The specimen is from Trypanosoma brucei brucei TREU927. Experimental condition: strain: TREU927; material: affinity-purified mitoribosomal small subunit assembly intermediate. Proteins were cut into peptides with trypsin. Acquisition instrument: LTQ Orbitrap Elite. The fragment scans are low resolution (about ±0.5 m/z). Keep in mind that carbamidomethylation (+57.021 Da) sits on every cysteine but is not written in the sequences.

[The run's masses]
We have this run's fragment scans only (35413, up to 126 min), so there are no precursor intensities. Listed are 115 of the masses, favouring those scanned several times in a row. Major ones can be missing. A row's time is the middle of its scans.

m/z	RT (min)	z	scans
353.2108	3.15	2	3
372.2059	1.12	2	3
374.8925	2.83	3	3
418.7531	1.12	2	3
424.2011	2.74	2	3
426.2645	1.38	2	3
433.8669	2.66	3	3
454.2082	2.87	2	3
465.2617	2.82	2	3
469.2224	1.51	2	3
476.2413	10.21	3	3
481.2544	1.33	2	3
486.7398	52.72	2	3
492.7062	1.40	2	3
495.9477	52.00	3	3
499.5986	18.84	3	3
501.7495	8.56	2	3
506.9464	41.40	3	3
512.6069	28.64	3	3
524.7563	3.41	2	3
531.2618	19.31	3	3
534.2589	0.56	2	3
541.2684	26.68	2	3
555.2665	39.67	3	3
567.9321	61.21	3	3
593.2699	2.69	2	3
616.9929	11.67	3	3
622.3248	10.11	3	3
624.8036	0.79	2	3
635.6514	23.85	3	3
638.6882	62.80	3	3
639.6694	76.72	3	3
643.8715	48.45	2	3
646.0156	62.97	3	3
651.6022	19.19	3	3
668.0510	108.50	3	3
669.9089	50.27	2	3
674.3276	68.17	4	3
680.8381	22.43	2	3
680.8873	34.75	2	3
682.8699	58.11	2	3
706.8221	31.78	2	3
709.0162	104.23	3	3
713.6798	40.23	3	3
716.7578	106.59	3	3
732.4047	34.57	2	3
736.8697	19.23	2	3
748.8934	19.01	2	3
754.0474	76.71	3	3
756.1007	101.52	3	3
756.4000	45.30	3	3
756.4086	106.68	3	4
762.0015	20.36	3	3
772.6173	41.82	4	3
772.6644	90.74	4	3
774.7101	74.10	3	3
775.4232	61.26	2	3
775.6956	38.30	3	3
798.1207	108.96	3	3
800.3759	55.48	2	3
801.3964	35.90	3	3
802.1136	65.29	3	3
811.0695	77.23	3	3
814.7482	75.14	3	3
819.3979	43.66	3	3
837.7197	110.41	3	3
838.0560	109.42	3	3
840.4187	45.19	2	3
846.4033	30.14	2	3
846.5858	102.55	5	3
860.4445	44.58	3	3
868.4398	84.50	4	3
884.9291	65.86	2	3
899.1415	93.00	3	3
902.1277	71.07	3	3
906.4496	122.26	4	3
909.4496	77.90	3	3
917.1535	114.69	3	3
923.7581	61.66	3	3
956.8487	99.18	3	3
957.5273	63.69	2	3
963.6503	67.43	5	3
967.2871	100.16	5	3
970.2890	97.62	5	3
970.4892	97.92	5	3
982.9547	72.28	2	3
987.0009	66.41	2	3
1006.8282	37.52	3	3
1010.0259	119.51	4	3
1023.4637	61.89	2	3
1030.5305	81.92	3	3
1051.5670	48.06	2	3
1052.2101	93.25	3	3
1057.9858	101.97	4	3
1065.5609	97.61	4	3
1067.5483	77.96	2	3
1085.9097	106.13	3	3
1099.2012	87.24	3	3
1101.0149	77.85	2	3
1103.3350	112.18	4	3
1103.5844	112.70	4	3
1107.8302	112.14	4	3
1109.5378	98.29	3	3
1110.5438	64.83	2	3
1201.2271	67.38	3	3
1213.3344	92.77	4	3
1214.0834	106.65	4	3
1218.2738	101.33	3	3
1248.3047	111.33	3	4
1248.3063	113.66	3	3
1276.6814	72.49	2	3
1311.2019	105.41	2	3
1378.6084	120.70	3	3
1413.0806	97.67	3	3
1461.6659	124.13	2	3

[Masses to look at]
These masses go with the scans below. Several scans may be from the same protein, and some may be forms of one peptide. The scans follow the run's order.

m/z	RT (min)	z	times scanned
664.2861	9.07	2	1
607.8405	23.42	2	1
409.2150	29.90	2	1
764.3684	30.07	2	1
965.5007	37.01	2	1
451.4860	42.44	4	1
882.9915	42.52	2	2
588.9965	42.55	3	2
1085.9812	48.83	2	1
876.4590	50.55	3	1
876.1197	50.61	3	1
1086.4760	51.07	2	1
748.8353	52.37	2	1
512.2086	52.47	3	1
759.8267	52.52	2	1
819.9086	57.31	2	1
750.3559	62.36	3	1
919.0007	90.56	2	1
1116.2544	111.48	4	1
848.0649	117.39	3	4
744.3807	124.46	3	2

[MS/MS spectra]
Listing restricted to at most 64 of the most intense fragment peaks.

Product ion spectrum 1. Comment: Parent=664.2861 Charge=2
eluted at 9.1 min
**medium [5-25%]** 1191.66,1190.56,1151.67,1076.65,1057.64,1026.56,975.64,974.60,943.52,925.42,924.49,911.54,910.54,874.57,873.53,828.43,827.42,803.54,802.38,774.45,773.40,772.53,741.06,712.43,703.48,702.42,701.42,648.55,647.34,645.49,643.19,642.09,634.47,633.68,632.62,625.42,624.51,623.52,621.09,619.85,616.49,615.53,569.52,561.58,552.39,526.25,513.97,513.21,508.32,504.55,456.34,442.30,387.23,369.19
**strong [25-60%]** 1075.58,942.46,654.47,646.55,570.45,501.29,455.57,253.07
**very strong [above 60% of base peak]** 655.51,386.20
Candidates:
1. HDTTAWDDPNR (0.99)
From: Uncharacterized protein (Tb09.211.2530, Q38DQ3)
Labelled peaks: b2 (253.07) | y3-NH3 (369.19) | y3 (386.20) | y3 13C (387.23) | y4 (501.29) | b5-H2O (508.32) | b5 (526.25) | parent-H2O++ (655.51) | b6 (712.43) | y6 (802.38) | y6 13C (803.54) | b7 (827.42) | b7 13C (828.43) | y7 (873.53) | b8-H2O (924.49) | b8-H2O 13C (925.42) | b8 (942.46) | b8 13C (943.52) | y8 (974.60) | y8 13C (975.64) | y9-H2O (1057.64) | y9 (1075.58) | y9 13C (1076.65) | y10 (1190.56) | y10 13C (1191.66)

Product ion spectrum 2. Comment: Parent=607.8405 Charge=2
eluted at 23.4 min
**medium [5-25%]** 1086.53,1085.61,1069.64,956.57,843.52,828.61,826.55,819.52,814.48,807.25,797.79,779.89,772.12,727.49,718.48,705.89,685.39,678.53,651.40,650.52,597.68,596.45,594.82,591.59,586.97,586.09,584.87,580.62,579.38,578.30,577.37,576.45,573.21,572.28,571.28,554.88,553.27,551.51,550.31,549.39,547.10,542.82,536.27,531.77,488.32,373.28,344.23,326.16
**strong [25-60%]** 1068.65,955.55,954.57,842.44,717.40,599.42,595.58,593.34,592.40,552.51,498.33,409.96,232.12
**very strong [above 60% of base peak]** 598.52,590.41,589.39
Candidates:
1. RLLDNDDLIK (0.75)
From: Uncharacterized protein (Tb09.211.2530, Q38DQ3), if the peptide is right
Labelled peaks: y3 (373.28) | y4 (488.32) | b4 (498.33) | parent-H2O++ (598.52) | y6 (717.40) | y6 13C (718.48) | b6 (727.49) | y7-H2O or a7 (814.48) | b7 (842.44) | b7 13C (843.52) | b8 (955.55) | b8 13C (956.57) | b9 (1068.65) | b9 13C (1069.64)

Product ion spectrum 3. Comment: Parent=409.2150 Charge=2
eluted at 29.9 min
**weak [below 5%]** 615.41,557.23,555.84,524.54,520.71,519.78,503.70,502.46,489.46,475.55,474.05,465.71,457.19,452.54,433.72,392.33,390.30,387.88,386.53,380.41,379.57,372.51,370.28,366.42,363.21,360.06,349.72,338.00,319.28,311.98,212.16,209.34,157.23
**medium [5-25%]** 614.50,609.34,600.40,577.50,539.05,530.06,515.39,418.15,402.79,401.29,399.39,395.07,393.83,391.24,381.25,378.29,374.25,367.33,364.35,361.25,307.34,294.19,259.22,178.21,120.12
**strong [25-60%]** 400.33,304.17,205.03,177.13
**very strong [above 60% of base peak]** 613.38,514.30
Candidates:
1. GFVGYFK (0.70)
From: Uncharacterized protein (Tb09.211.2530, Q38DQ3), if the peptide is right
Labelled peaks: imm(F) (120.12) | a2 (177.13) | b2 (205.03) | y2 (294.19) | b3 (304.17) | y5++ (307.34) | b4 (361.25) | parent-H2O++ (400.33) | y3 (457.19) | y4 (514.30) | y4 13C (515.39) | y5 (613.38) | y5 13C (614.50)

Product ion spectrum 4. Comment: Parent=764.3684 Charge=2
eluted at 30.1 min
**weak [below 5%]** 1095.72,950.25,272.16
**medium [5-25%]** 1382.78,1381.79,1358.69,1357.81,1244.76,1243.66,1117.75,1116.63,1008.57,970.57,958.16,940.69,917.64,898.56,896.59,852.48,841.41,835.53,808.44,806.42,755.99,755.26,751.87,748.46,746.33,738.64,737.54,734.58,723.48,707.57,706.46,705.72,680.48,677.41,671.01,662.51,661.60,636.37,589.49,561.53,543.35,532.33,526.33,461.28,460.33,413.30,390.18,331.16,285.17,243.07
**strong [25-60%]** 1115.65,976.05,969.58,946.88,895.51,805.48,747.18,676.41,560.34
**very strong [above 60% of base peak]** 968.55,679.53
Candidates:
1. AVNQFYESEELAK (0.99)
From: Uncharacterized protein (Tb09.211.2530, Q38DQ3)
Labelled peaks: b3 (285.17) | y3 (331.16) | b4 (413.30) | y4 (460.33) | a5 (532.33) | b5-NH3 (543.35) | b5 (560.34) | b5 13C (561.53) | y5 (589.49) | y6 (676.41) | y6 13C (677.41) | y11++ (679.53) | b6-NH3 (706.46) | b6-NH3 13C (707.57) | b6 (723.48) | y7 (805.48) | y7 13C (806.42) | b7-NH3 (835.53) | b7 (852.48) | y8 (968.55) | y8 13C (969.58) | y9 (1115.65) | y9 13C (1116.63) | y10 (1243.66) | y10 13C (1244.76) | y11 (1357.81) | b12 (1381.79) | b12 13C (1382.78)

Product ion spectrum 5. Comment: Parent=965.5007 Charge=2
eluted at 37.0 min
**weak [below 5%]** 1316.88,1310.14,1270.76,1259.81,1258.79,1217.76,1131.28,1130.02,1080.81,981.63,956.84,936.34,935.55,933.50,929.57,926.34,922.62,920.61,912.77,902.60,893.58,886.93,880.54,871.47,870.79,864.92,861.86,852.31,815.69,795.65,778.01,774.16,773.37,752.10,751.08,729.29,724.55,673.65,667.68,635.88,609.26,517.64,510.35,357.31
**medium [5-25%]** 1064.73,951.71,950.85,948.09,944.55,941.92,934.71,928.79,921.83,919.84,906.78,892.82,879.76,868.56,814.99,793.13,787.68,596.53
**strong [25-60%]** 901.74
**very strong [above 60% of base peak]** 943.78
Candidates: none found

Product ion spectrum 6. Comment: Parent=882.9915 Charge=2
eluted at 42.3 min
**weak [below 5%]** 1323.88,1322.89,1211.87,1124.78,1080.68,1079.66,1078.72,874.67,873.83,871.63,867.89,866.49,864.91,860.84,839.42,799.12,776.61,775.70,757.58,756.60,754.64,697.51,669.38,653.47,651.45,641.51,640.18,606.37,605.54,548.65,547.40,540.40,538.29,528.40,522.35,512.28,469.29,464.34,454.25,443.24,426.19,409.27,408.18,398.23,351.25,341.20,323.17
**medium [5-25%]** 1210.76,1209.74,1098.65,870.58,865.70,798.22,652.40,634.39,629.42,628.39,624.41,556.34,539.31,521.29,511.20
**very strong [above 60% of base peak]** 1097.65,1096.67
Candidates:
1. GISNALLPENKPWLGR (0.99)
From: Uncharacterized protein (Tb11.01.3300, Q383D1)
Labelled peaks: b5-NH3 (426.19) | b5 (443.24) | a6 (528.40) | b6-H2O (538.29) | b6-NH3 (539.31) | b6-NH3 13C (540.40) | b6 (556.34) | y10++ (605.54) | y5 (628.39) | y5 13C (629.42) | a7 (641.51) | b7-H2O (651.45) | b7-NH3 (652.40) | b7-NH3 13C (653.47) | b7 (669.38) | y13++ (754.64) | y6 (756.60) | y6 13C (757.58) | y14++ (798.22) | y7 (870.58) | y7 13C (871.63) | y9-H2O (1078.72) | y9-NH3 (1079.66) | y9-NH3 13C (1080.68) | y9 (1096.67) | y9 13C (1097.65) | y10 (1209.74) | y10 13C (1210.76) | y11 (1322.89) | y11 13C (1323.88)

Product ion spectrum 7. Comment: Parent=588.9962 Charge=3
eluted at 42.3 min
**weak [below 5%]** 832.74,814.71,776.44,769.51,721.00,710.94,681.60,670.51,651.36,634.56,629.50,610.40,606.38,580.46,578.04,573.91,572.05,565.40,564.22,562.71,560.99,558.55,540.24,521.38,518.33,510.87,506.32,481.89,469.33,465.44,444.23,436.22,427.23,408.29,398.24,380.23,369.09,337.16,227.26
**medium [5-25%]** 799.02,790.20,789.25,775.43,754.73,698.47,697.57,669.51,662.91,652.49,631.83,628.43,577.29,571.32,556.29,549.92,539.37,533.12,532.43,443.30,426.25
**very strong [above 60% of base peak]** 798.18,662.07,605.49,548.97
Same neutral mass as scan 6, at another charge and at about the same time. Shared peaks include that scan's b5, b6, b7, y5, y10++, y13++ and y14++.
Candidates:
1. GISNALLPENKPWLGR (0.99)
From: Uncharacterized protein (Tb11.01.3300, Q383D1)
Labelled peaks: b5 (443.30) | b5 13C (444.23) | y14+++ (532.43) | b6-NH3 (539.37) | b6-NH3 13C (540.24) | y9++ (548.97) | b6 (556.29) | y10++ (605.49) | y5 (628.43) | y5 13C (629.50) | y11++ (662.07) | b7 (669.51) | b7 13C (670.51) | y12++ (697.57) | y13++ (754.73) | y14-H2O++ (789.25) | y14++ (798.18)

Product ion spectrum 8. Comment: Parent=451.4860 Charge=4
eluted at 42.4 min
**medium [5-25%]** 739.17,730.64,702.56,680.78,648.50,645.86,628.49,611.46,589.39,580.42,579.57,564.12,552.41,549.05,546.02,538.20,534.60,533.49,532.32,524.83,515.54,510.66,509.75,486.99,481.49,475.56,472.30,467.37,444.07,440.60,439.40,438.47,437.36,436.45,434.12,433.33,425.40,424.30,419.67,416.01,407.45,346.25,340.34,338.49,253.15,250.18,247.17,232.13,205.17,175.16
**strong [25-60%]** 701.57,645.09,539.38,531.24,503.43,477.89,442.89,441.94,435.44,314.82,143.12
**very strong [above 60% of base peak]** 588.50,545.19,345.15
Candidates:
1. GISNALLPENKPWLGR with a calcium ion in place of two protons (+37.947 Da) (unlocalised) (0.90)
From: Uncharacterized protein (Tb11.01.3300, Q383D1)
Labelled peaks: a2 (143.12) | y1 (175.16) | y2 (232.13) | y5++ (314.82) | y3 (345.15) | b9++ (467.37) | y4 (531.24) | b6-H2O (538.20) | y14+++ (545.19) | b11++ (588.50) | y11++ (680.78)

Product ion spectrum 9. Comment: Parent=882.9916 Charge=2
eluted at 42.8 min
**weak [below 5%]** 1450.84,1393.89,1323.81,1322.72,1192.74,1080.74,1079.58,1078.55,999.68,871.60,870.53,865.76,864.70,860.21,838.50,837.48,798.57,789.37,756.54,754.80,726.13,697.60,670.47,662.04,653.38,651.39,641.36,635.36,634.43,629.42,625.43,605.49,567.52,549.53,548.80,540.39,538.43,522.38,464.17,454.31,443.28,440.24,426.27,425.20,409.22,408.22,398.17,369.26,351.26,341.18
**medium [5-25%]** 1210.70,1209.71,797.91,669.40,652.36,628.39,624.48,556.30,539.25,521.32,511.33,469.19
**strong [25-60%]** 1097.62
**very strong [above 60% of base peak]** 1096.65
Same precursor as scan 6. Recurring here: scan 6's y5, y6, y7, y9, y10, y10++, y11 and y14++.
Candidates:
1. GISNALLPENKPWLGR (0.99)
From: Uncharacterized protein (Tb11.01.3300, Q383D1)
Labelled peaks: b5-H2O (425.20) | b5-NH3 (426.27) | b5 (443.28) | b6-H2O (538.43) | b6-NH3 (539.25) | b6-NH3 13C (540.39) | y9++ (548.80) | b6 (556.30) | y10++ (605.49) | y5 (628.39) | y5 13C (629.42) | a7 (641.36) | b7-H2O (651.39) | b7-NH3 (652.36) | b7-NH3 13C (653.38) | y11++ (662.04) | b7 (669.40) | b7 13C (670.47) | y12++ (697.60) | y6 (756.54) | y14++ (797.91) | y7 (870.53) | y7 13C (871.60) | y9-NH3 (1079.58) | y9-NH3 13C (1080.74) | y9 (1096.65) | y9 13C (1097.62) | y10 (1209.71) | y10 13C (1210.70) | y11 (1322.72) | y11 13C (1323.81) | y12 (1393.89)

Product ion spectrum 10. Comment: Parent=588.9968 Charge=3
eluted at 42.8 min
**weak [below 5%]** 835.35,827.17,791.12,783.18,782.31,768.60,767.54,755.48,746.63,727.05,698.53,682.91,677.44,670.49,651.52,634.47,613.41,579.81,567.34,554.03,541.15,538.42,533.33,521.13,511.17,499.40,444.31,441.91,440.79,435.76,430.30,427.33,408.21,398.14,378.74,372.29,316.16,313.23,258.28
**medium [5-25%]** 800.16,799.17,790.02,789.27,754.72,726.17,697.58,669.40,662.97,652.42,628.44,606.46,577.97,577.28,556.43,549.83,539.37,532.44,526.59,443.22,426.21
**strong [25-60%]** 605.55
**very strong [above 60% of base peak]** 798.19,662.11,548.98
Same neutral mass as scan 9, at another charge and at about the same time. Shared peaks include scan 9's b6, b7, y5, y9++, y10++, y11++, y12++ and y14++.
Candidates:
1. GISNALLPENKPWLGR (0.99)
From: Uncharacterized protein (Tb11.01.3300, Q383D1)
Labelled peaks: b5-NH3 (426.21) | b5-NH3 13C (427.33) | b5 (443.22) | b5 13C (444.31) | y14+++ (532.44) | b6-H2O (538.42) | b6-NH3 (539.37) | y9++ (548.98) | b6 (556.43) | y10++ (605.55) | y5 (628.44) | b7-H2O (651.52) | b7-NH3 (652.42) | y11++ (662.11) | b7 (669.40) | b7 13C (670.49) | y12++ (697.58) | y13++ (754.72) | b14++ (767.54) | y14++ (798.19)

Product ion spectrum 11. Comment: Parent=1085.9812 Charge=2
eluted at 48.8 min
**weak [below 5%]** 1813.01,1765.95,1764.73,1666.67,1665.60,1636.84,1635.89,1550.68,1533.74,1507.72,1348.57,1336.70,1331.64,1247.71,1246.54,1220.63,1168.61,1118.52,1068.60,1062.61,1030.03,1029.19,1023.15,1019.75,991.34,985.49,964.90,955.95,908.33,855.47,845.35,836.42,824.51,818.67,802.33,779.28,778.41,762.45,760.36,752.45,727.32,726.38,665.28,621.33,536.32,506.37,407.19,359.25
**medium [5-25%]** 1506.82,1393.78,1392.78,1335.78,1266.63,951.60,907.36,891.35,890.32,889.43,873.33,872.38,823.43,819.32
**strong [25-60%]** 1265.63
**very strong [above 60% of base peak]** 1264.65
Candidates:
1. NEYEENGAPSEQAMDFIVK (0.99)
From: Uncharacterized protein (Tb11.01.3300, Q383D1)
Labelled peaks: y3 (359.25) | b3 (407.19) | y4 (506.37) | b4 (536.32) | y5 (621.33) | b5 (665.28) | y6 (752.45) | y15++ (818.67) | b7-NH3 (819.32) | y7 (823.43) | y7 13C (824.51) | b7 (836.42) | b8-H2O (889.43) | b8-NH3 (890.32) | b8-NH3 13C (891.35) | b8 (907.36) | b8 13C (908.33) | y8 (951.60) | y9-H2O (1062.61) | b11 (1220.63) | y11 (1264.65) | y11 13C (1265.63) | b12-NH3 (1331.64) | y12 (1335.78) | y12 13C (1336.70) | b12 (1348.57) | y13 (1392.78) | y13 13C (1393.78) | y14 (1506.82) | y14 13C (1507.72) | b14 (1550.68) | y15 (1635.89) | y15 13C (1636.84)

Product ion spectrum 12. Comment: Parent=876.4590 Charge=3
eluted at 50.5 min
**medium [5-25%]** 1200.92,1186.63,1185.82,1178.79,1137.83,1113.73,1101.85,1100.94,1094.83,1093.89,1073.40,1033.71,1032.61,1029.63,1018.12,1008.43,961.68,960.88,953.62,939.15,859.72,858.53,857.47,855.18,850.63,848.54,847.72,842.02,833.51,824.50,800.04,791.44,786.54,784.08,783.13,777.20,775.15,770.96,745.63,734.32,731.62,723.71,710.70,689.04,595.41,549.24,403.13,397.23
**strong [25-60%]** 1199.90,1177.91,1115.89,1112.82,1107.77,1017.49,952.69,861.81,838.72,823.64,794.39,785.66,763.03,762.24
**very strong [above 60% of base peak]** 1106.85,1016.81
Candidates:
1. RMDWNTEETGRLPLGFKPTPAPL with an M+1 precursor (0.50)
2. RMDWN[+0.9840]TEETGRLPLGFKPTPAPL (0.15)
The 1 Da shift has two readings: isotope or deamidation.
From: Uncharacterized protein (Tb07.29K4.425, Q57VT0), if the peptide is right
Labelled peaks, assuming the first: y4 (397.23) | b3 (403.13) | y6 (595.41) | b11++ (689.04) | b12++ (745.63) | y15++ (783.13) | y16++ (847.72) | b14++ (850.63) | b16++ (952.69) | b17++ (1016.81) | y20++ (1112.82) | b19++ (1115.89) | y11 (1137.83) | b21++ (1199.90)

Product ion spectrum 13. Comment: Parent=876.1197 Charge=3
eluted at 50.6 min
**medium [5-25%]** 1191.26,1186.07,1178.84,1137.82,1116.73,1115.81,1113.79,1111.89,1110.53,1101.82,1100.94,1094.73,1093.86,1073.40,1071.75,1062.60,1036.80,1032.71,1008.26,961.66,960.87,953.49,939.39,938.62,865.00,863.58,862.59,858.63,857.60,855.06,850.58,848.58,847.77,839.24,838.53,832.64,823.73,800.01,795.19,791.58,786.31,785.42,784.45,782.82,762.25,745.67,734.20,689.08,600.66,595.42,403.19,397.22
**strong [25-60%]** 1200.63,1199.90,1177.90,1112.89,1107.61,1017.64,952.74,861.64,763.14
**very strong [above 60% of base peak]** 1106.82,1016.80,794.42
Candidates:
1. RMDWNTEETGRLPLGFKPTPAPL (0.90)
From: Uncharacterized protein (Tb07.29K4.425, Q57VT0)
Labelled peaks: y4 (397.22) | b3 (403.19) | y6 (595.42) | b11++ (689.08) | b12++ (745.67) | y16++ (847.77) | b14++ (850.58) | b16++ (952.74) | b17++ (1016.80) | b8 (1062.60) | b19-H2O++ (1106.82) | y20++ (1112.89) | b19++ (1115.81) | y11 (1137.82) | b21++ (1199.90)

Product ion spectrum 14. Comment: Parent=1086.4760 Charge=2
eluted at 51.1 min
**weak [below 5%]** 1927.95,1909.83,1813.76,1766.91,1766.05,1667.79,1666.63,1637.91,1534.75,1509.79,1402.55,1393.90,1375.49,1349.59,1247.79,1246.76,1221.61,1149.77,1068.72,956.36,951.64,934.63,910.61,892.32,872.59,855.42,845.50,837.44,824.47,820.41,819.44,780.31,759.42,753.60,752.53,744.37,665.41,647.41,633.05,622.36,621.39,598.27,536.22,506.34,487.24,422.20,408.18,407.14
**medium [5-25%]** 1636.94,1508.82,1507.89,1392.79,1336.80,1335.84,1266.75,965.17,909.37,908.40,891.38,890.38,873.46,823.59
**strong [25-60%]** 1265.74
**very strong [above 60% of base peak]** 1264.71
Compared with scan 11, the neutral mass is about 0.99 Da heavier. Shared peaks include scan 11's y4, y5, y6, y7, y8, y11, y12 and y13.
Candidates:
1. NEYEEN[+0.9840]GAPSEQAMDFIVK (0.99)
From: Uncharacterized protein (Tb11.01.3300, Q383D1)
Labelled peaks: b3 (407.14) | b3 13C (408.18) | y4 (506.34) | b4 (536.22) | y5 (621.39) | b5 (665.41) | y6 (752.53) | y6 13C (753.60) | b6 (780.31) | b7-H2O (819.44) | y7 (823.59) | y7 13C (824.47) | b7 (837.44) | b8-H2O (890.38) | b8-NH3 (891.38) | b8-NH3 13C (892.32) | b8 (908.40) | b8 13C (909.37) | y8 (951.64) | y17++ (965.17) | b11 (1221.61) | y11-NH3 (1247.79) | y11 (1264.71) | y11 13C (1265.74) | y12 (1335.84) | y12 13C (1336.80) | b12 (1349.59) | y13 (1392.79) | y13 13C (1393.90) | y14 (1507.89) | y14 13C (1508.82) | y15 (1636.94) | y15 13C (1637.91) | y16 (1766.05) | y16 13C (1766.91) | b16 (1813.76)

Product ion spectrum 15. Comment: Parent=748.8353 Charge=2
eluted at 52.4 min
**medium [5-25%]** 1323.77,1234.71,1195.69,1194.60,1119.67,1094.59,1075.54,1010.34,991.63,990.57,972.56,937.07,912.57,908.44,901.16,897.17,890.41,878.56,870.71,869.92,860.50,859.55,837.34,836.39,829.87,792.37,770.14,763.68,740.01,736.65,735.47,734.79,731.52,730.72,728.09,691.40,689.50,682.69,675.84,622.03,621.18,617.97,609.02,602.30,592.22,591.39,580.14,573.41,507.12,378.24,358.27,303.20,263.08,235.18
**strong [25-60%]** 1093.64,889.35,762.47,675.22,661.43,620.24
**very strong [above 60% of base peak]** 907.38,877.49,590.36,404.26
Candidates:
1. DFDELDTAWTQR (0.99)
From: Uncharacterized protein (Tb11.01.3300, Q383D1)
Labelled peaks: a2 (235.18) | b2 (263.08) | y2 (303.20) | b3 (378.24) | y3 (404.26) | b4 (507.12) | y4-NH3 (573.41) | y4 (590.36) | y4 13C (591.39) | b5-H2O (602.30) | y10-H2O++ (609.02) | y10++ (617.97) | b5 (620.24) | b5 13C (621.18) | y5 (661.43) | y11++ (691.40) | b6 (735.47) | parent-H2O++ (740.01) | y6 (762.47) | b7 (836.39) | b7 13C (837.34) | y7 (877.49) | y7 13C (878.56) | b8-H2O (889.35) | b8-H2O 13C (890.41) | b8 (907.38) | b8 13C (908.44) | y8-H2O (972.56) | y8 (990.57) | y8 13C (991.63) | b9-H2O (1075.54) | b9 (1093.64) | b9 13C (1094.59) | y9 (1119.67) | b10 (1194.60) | b10 13C (1195.69) | y10 (1234.71)

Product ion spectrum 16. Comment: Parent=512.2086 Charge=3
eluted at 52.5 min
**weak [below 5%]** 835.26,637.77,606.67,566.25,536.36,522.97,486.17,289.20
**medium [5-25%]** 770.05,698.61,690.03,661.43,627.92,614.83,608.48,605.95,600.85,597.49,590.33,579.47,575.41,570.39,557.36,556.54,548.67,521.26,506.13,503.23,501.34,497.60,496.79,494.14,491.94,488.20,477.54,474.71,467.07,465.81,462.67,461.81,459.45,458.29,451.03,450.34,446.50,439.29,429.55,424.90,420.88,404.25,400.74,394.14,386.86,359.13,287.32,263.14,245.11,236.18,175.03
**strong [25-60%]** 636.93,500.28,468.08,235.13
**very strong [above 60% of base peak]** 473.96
Compared with scan 15, the neutral mass is about 37.95 Da heavier. Recurring here: that scan's b2, y3, y4 and y5. Shifted by that mass, divided by the ion's charge: scan 15's y10++ to 636.93.
Candidates:
1. DFDELDTAWTQR with a calcium ion in place of two protons (+37.947 Da) (unlocalised) (0.90)
From: Uncharacterized protein (Tb11.01.3300, Q383D1)
Labelled peaks: y1 (175.03) | a2 (235.13) | b2-H2O (245.11) | b2 (263.14) | y3 (404.25) | y7++ (458.29) | b9++ (566.25) | y9-H2O++ (570.39) | y9++ (579.47) | y4 (590.33) | y10-H2O++ (627.92) | y10++ (636.93) | y5 (661.43)

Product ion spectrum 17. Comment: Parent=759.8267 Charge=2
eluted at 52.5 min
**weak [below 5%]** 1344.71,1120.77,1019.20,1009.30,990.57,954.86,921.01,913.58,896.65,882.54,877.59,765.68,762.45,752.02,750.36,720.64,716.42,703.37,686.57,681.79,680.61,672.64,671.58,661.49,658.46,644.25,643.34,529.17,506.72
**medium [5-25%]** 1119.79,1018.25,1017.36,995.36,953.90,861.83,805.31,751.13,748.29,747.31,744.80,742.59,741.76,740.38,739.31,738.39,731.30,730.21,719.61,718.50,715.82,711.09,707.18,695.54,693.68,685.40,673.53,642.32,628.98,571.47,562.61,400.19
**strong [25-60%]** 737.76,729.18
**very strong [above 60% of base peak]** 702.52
Relative to scan 15, this peptide measures about 21.98 Da heavier. Shared peaks include that scan's y5, y6 and y8. Shifted by that mass, divided by the ion's charge: that scan's b3 to 400.19, b4 to 529.17, b5 to 642.32, y11++ to 702.52.
Candidates:
1. DFDELDTAWTQR, carrying a sodium ion in place of a proton (+21.982 Da) at an undetermined site (0.90)
From: Uncharacterized protein (Tb11.01.3300, Q383D1)
Labelled peaks: b3 (400.19) | b4 (529.17) | b5 (642.32) | y5 (661.49) | y11++ (702.52) | a6 (729.18) | parent-H2O++ (751.13) | y6 (762.45) | y8 (990.57) | b11 (1344.71)

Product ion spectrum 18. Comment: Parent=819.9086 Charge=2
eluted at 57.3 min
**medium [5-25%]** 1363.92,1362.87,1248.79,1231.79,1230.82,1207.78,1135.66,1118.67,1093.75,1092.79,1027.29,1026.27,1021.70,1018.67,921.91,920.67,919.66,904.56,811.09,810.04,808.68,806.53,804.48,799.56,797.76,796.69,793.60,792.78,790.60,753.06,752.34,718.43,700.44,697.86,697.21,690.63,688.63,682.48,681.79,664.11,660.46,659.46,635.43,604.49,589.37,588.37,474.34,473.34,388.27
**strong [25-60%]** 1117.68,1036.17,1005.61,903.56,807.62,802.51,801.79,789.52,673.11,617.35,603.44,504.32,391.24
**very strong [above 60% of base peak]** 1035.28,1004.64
Candidates:
1. FESGTLTNWVLSER (0.99)
From: Uncharacterized protein (Tb09.211.2530, Q38DQ3)
Labelled peaks: y3 (391.24) | y4 (504.32) | y5 (603.44) | y5 13C (604.49) | b6-H2O (617.35) | b6 (635.43) | y12-H2O++ (673.11) | b7-H2O (718.43) | y6 (789.52) | y6 13C (790.60) | y7 (903.56) | y7 13C (904.56) | y8 (1004.64) | y8 13C (1005.61) | y9 (1117.68) | y9 13C (1118.67) | b10 (1135.66) | b11 (1248.79) | y12 (1362.87) | y12 13C (1363.92)

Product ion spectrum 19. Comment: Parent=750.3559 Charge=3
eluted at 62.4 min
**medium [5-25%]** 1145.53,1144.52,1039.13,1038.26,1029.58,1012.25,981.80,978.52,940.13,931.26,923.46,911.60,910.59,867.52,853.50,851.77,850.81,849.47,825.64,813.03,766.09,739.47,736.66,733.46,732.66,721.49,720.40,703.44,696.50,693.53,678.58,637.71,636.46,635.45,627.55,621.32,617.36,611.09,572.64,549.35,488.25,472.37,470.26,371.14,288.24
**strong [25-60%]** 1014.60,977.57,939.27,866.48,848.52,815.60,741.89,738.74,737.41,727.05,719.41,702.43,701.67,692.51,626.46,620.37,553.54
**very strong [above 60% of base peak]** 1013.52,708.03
Candidates: unknown

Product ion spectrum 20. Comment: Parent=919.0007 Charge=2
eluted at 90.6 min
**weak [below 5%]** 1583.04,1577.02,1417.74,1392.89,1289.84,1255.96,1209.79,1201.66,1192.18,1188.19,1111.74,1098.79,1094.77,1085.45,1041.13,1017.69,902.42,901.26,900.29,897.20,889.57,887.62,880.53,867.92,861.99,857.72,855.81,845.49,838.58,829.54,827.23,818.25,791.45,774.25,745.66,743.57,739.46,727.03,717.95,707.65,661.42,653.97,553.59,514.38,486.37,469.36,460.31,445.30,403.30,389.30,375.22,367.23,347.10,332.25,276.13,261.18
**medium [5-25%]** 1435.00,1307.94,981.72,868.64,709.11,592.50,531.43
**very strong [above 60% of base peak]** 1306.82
Candidates:
1. LAAFQPDIIEFFLANK (0.99)
From: Uncharacterized protein (Tb09.211.2530, Q38DQ3)
Labelled peaks: y3 (332.25) | b4 (403.30) | y4 (445.30) | b5-NH3 (514.38) | b5 (531.43) | y5 (592.50) | y11++ (653.97) | y6 (739.46) | b7 (743.57) | y14++ (827.23) | b8-H2O (838.58) | y7 (868.64) | y8 (981.72) | y9 (1094.77) | b10 (1098.79) | y10 (1209.79) | y11-NH3 (1289.84) | y11 (1306.82) | y11 13C (1307.94) | b12 (1392.89) | y12 (1435.00) | b14 (1577.02)

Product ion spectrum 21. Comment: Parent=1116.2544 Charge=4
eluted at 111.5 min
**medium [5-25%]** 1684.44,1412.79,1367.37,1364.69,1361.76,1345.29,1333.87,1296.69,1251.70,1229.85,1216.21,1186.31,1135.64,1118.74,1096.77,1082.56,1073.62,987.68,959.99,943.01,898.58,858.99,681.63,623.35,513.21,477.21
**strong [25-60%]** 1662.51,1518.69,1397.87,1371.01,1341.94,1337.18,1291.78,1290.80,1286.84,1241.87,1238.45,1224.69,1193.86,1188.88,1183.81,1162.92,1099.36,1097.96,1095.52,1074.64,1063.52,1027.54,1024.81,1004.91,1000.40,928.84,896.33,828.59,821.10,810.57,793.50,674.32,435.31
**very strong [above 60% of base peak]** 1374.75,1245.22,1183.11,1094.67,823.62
Candidates: unidentified

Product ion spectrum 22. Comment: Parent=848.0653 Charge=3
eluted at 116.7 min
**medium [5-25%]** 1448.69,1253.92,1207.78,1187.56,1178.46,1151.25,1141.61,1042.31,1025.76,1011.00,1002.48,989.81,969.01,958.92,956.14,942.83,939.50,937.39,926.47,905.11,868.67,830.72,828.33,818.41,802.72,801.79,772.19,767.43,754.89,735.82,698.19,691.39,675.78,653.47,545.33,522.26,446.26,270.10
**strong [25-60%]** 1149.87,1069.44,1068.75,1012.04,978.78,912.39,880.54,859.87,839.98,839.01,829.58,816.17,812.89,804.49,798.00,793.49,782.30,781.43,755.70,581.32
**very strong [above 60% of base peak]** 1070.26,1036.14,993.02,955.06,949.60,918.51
Candidates: not identified

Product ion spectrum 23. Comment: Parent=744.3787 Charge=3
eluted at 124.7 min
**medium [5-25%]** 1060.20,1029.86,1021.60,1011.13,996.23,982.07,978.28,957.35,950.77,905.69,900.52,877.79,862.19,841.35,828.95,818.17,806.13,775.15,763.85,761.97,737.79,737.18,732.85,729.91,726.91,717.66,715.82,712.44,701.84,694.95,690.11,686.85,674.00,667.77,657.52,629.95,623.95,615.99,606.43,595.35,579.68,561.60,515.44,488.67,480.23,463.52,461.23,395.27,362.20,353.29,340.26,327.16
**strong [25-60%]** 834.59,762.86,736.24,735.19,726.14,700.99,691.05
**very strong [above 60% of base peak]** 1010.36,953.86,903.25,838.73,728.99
Candidates: not identified

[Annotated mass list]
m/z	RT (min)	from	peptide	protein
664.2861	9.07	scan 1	HDTTAWDDPNR	Uncharacterized protein (Q38DQ3)
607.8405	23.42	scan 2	RLLDNDDLIK (uncertain)	Uncharacterized protein (Q38DQ3), if the peptide is right
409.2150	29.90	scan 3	GFVGYFK (uncertain)	Uncharacterized protein (Q38DQ3), if the peptide is right
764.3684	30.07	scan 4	AVNQFYESEELAK	Uncharacterized protein (Q38DQ3)
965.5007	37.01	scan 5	unlabelled	-
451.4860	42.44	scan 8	GISNALLPENKPWLGR and a calcium ion in place of two protons (+37.947 Da), position not fixed by the fragments	Uncharacterized protein (Q383D1)
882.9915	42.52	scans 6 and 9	GISNALLPENKPWLGR	Uncharacterized protein (Q383D1)
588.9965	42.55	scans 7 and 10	GISNALLPENKPWLGR	Uncharacterized protein (Q383D1)
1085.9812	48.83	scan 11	NEYEENGAPSEQAMDFIVK	Uncharacterized protein (Q383D1)
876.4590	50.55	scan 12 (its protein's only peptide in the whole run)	RMDWNTEETGRLPLGFKPTPAPL with an M+1 precursor (uncertain)	Tb07.29K4.425, if the peptide is right (rests on one peptide)
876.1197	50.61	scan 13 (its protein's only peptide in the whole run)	RMDWNTEETGRLPLGFKPTPAPL	Tb07.29K4.425 (rests on one peptide)
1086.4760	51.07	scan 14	NEYEEN[+0.9840]GAPSEQAMDFIVK	Uncharacterized protein (Q383D1)
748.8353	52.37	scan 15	DFDELDTAWTQR	Uncharacterized protein (Q383D1)
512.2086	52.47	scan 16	DFDELDTAWTQR with a calcium ion in place of two protons (+37.947 Da) (unlocalised)	Uncharacterized protein (Q383D1)
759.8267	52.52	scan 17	DFDELDTAWTQR with a sodium ion in place of a proton (+21.982 Da) (unlocalised)	Uncharacterized protein (Q383D1)
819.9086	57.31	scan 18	FESGTLTNWVLSER	Uncharacterized protein (Q38DQ3)
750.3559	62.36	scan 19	unlabelled	-
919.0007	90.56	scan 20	LAAFQPDIIEFFLANK	Uncharacterized protein (Q38DQ3)
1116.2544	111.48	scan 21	unlabelled	-
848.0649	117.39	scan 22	unlabelled	-
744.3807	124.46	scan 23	unlabelled	-

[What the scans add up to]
- Scans 1, 4, 18 and 20: 4 peptides of Uncharacterized protein (Tb09.211.2530, Q38DQ3). These scans cover residues 5-20, 73-85, 146-159 and 244-254 of its 356 residues. Scans 2 and 3 may belong here too.
- Scans 6, 7, 8, 9, 10, 11, 14, 15, 16 and 17: 3 peptides of Uncharacterized protein (Tb11.01.3300, Q383D1). These scans cover residues 210-244 and 261-272 of its 282 residues.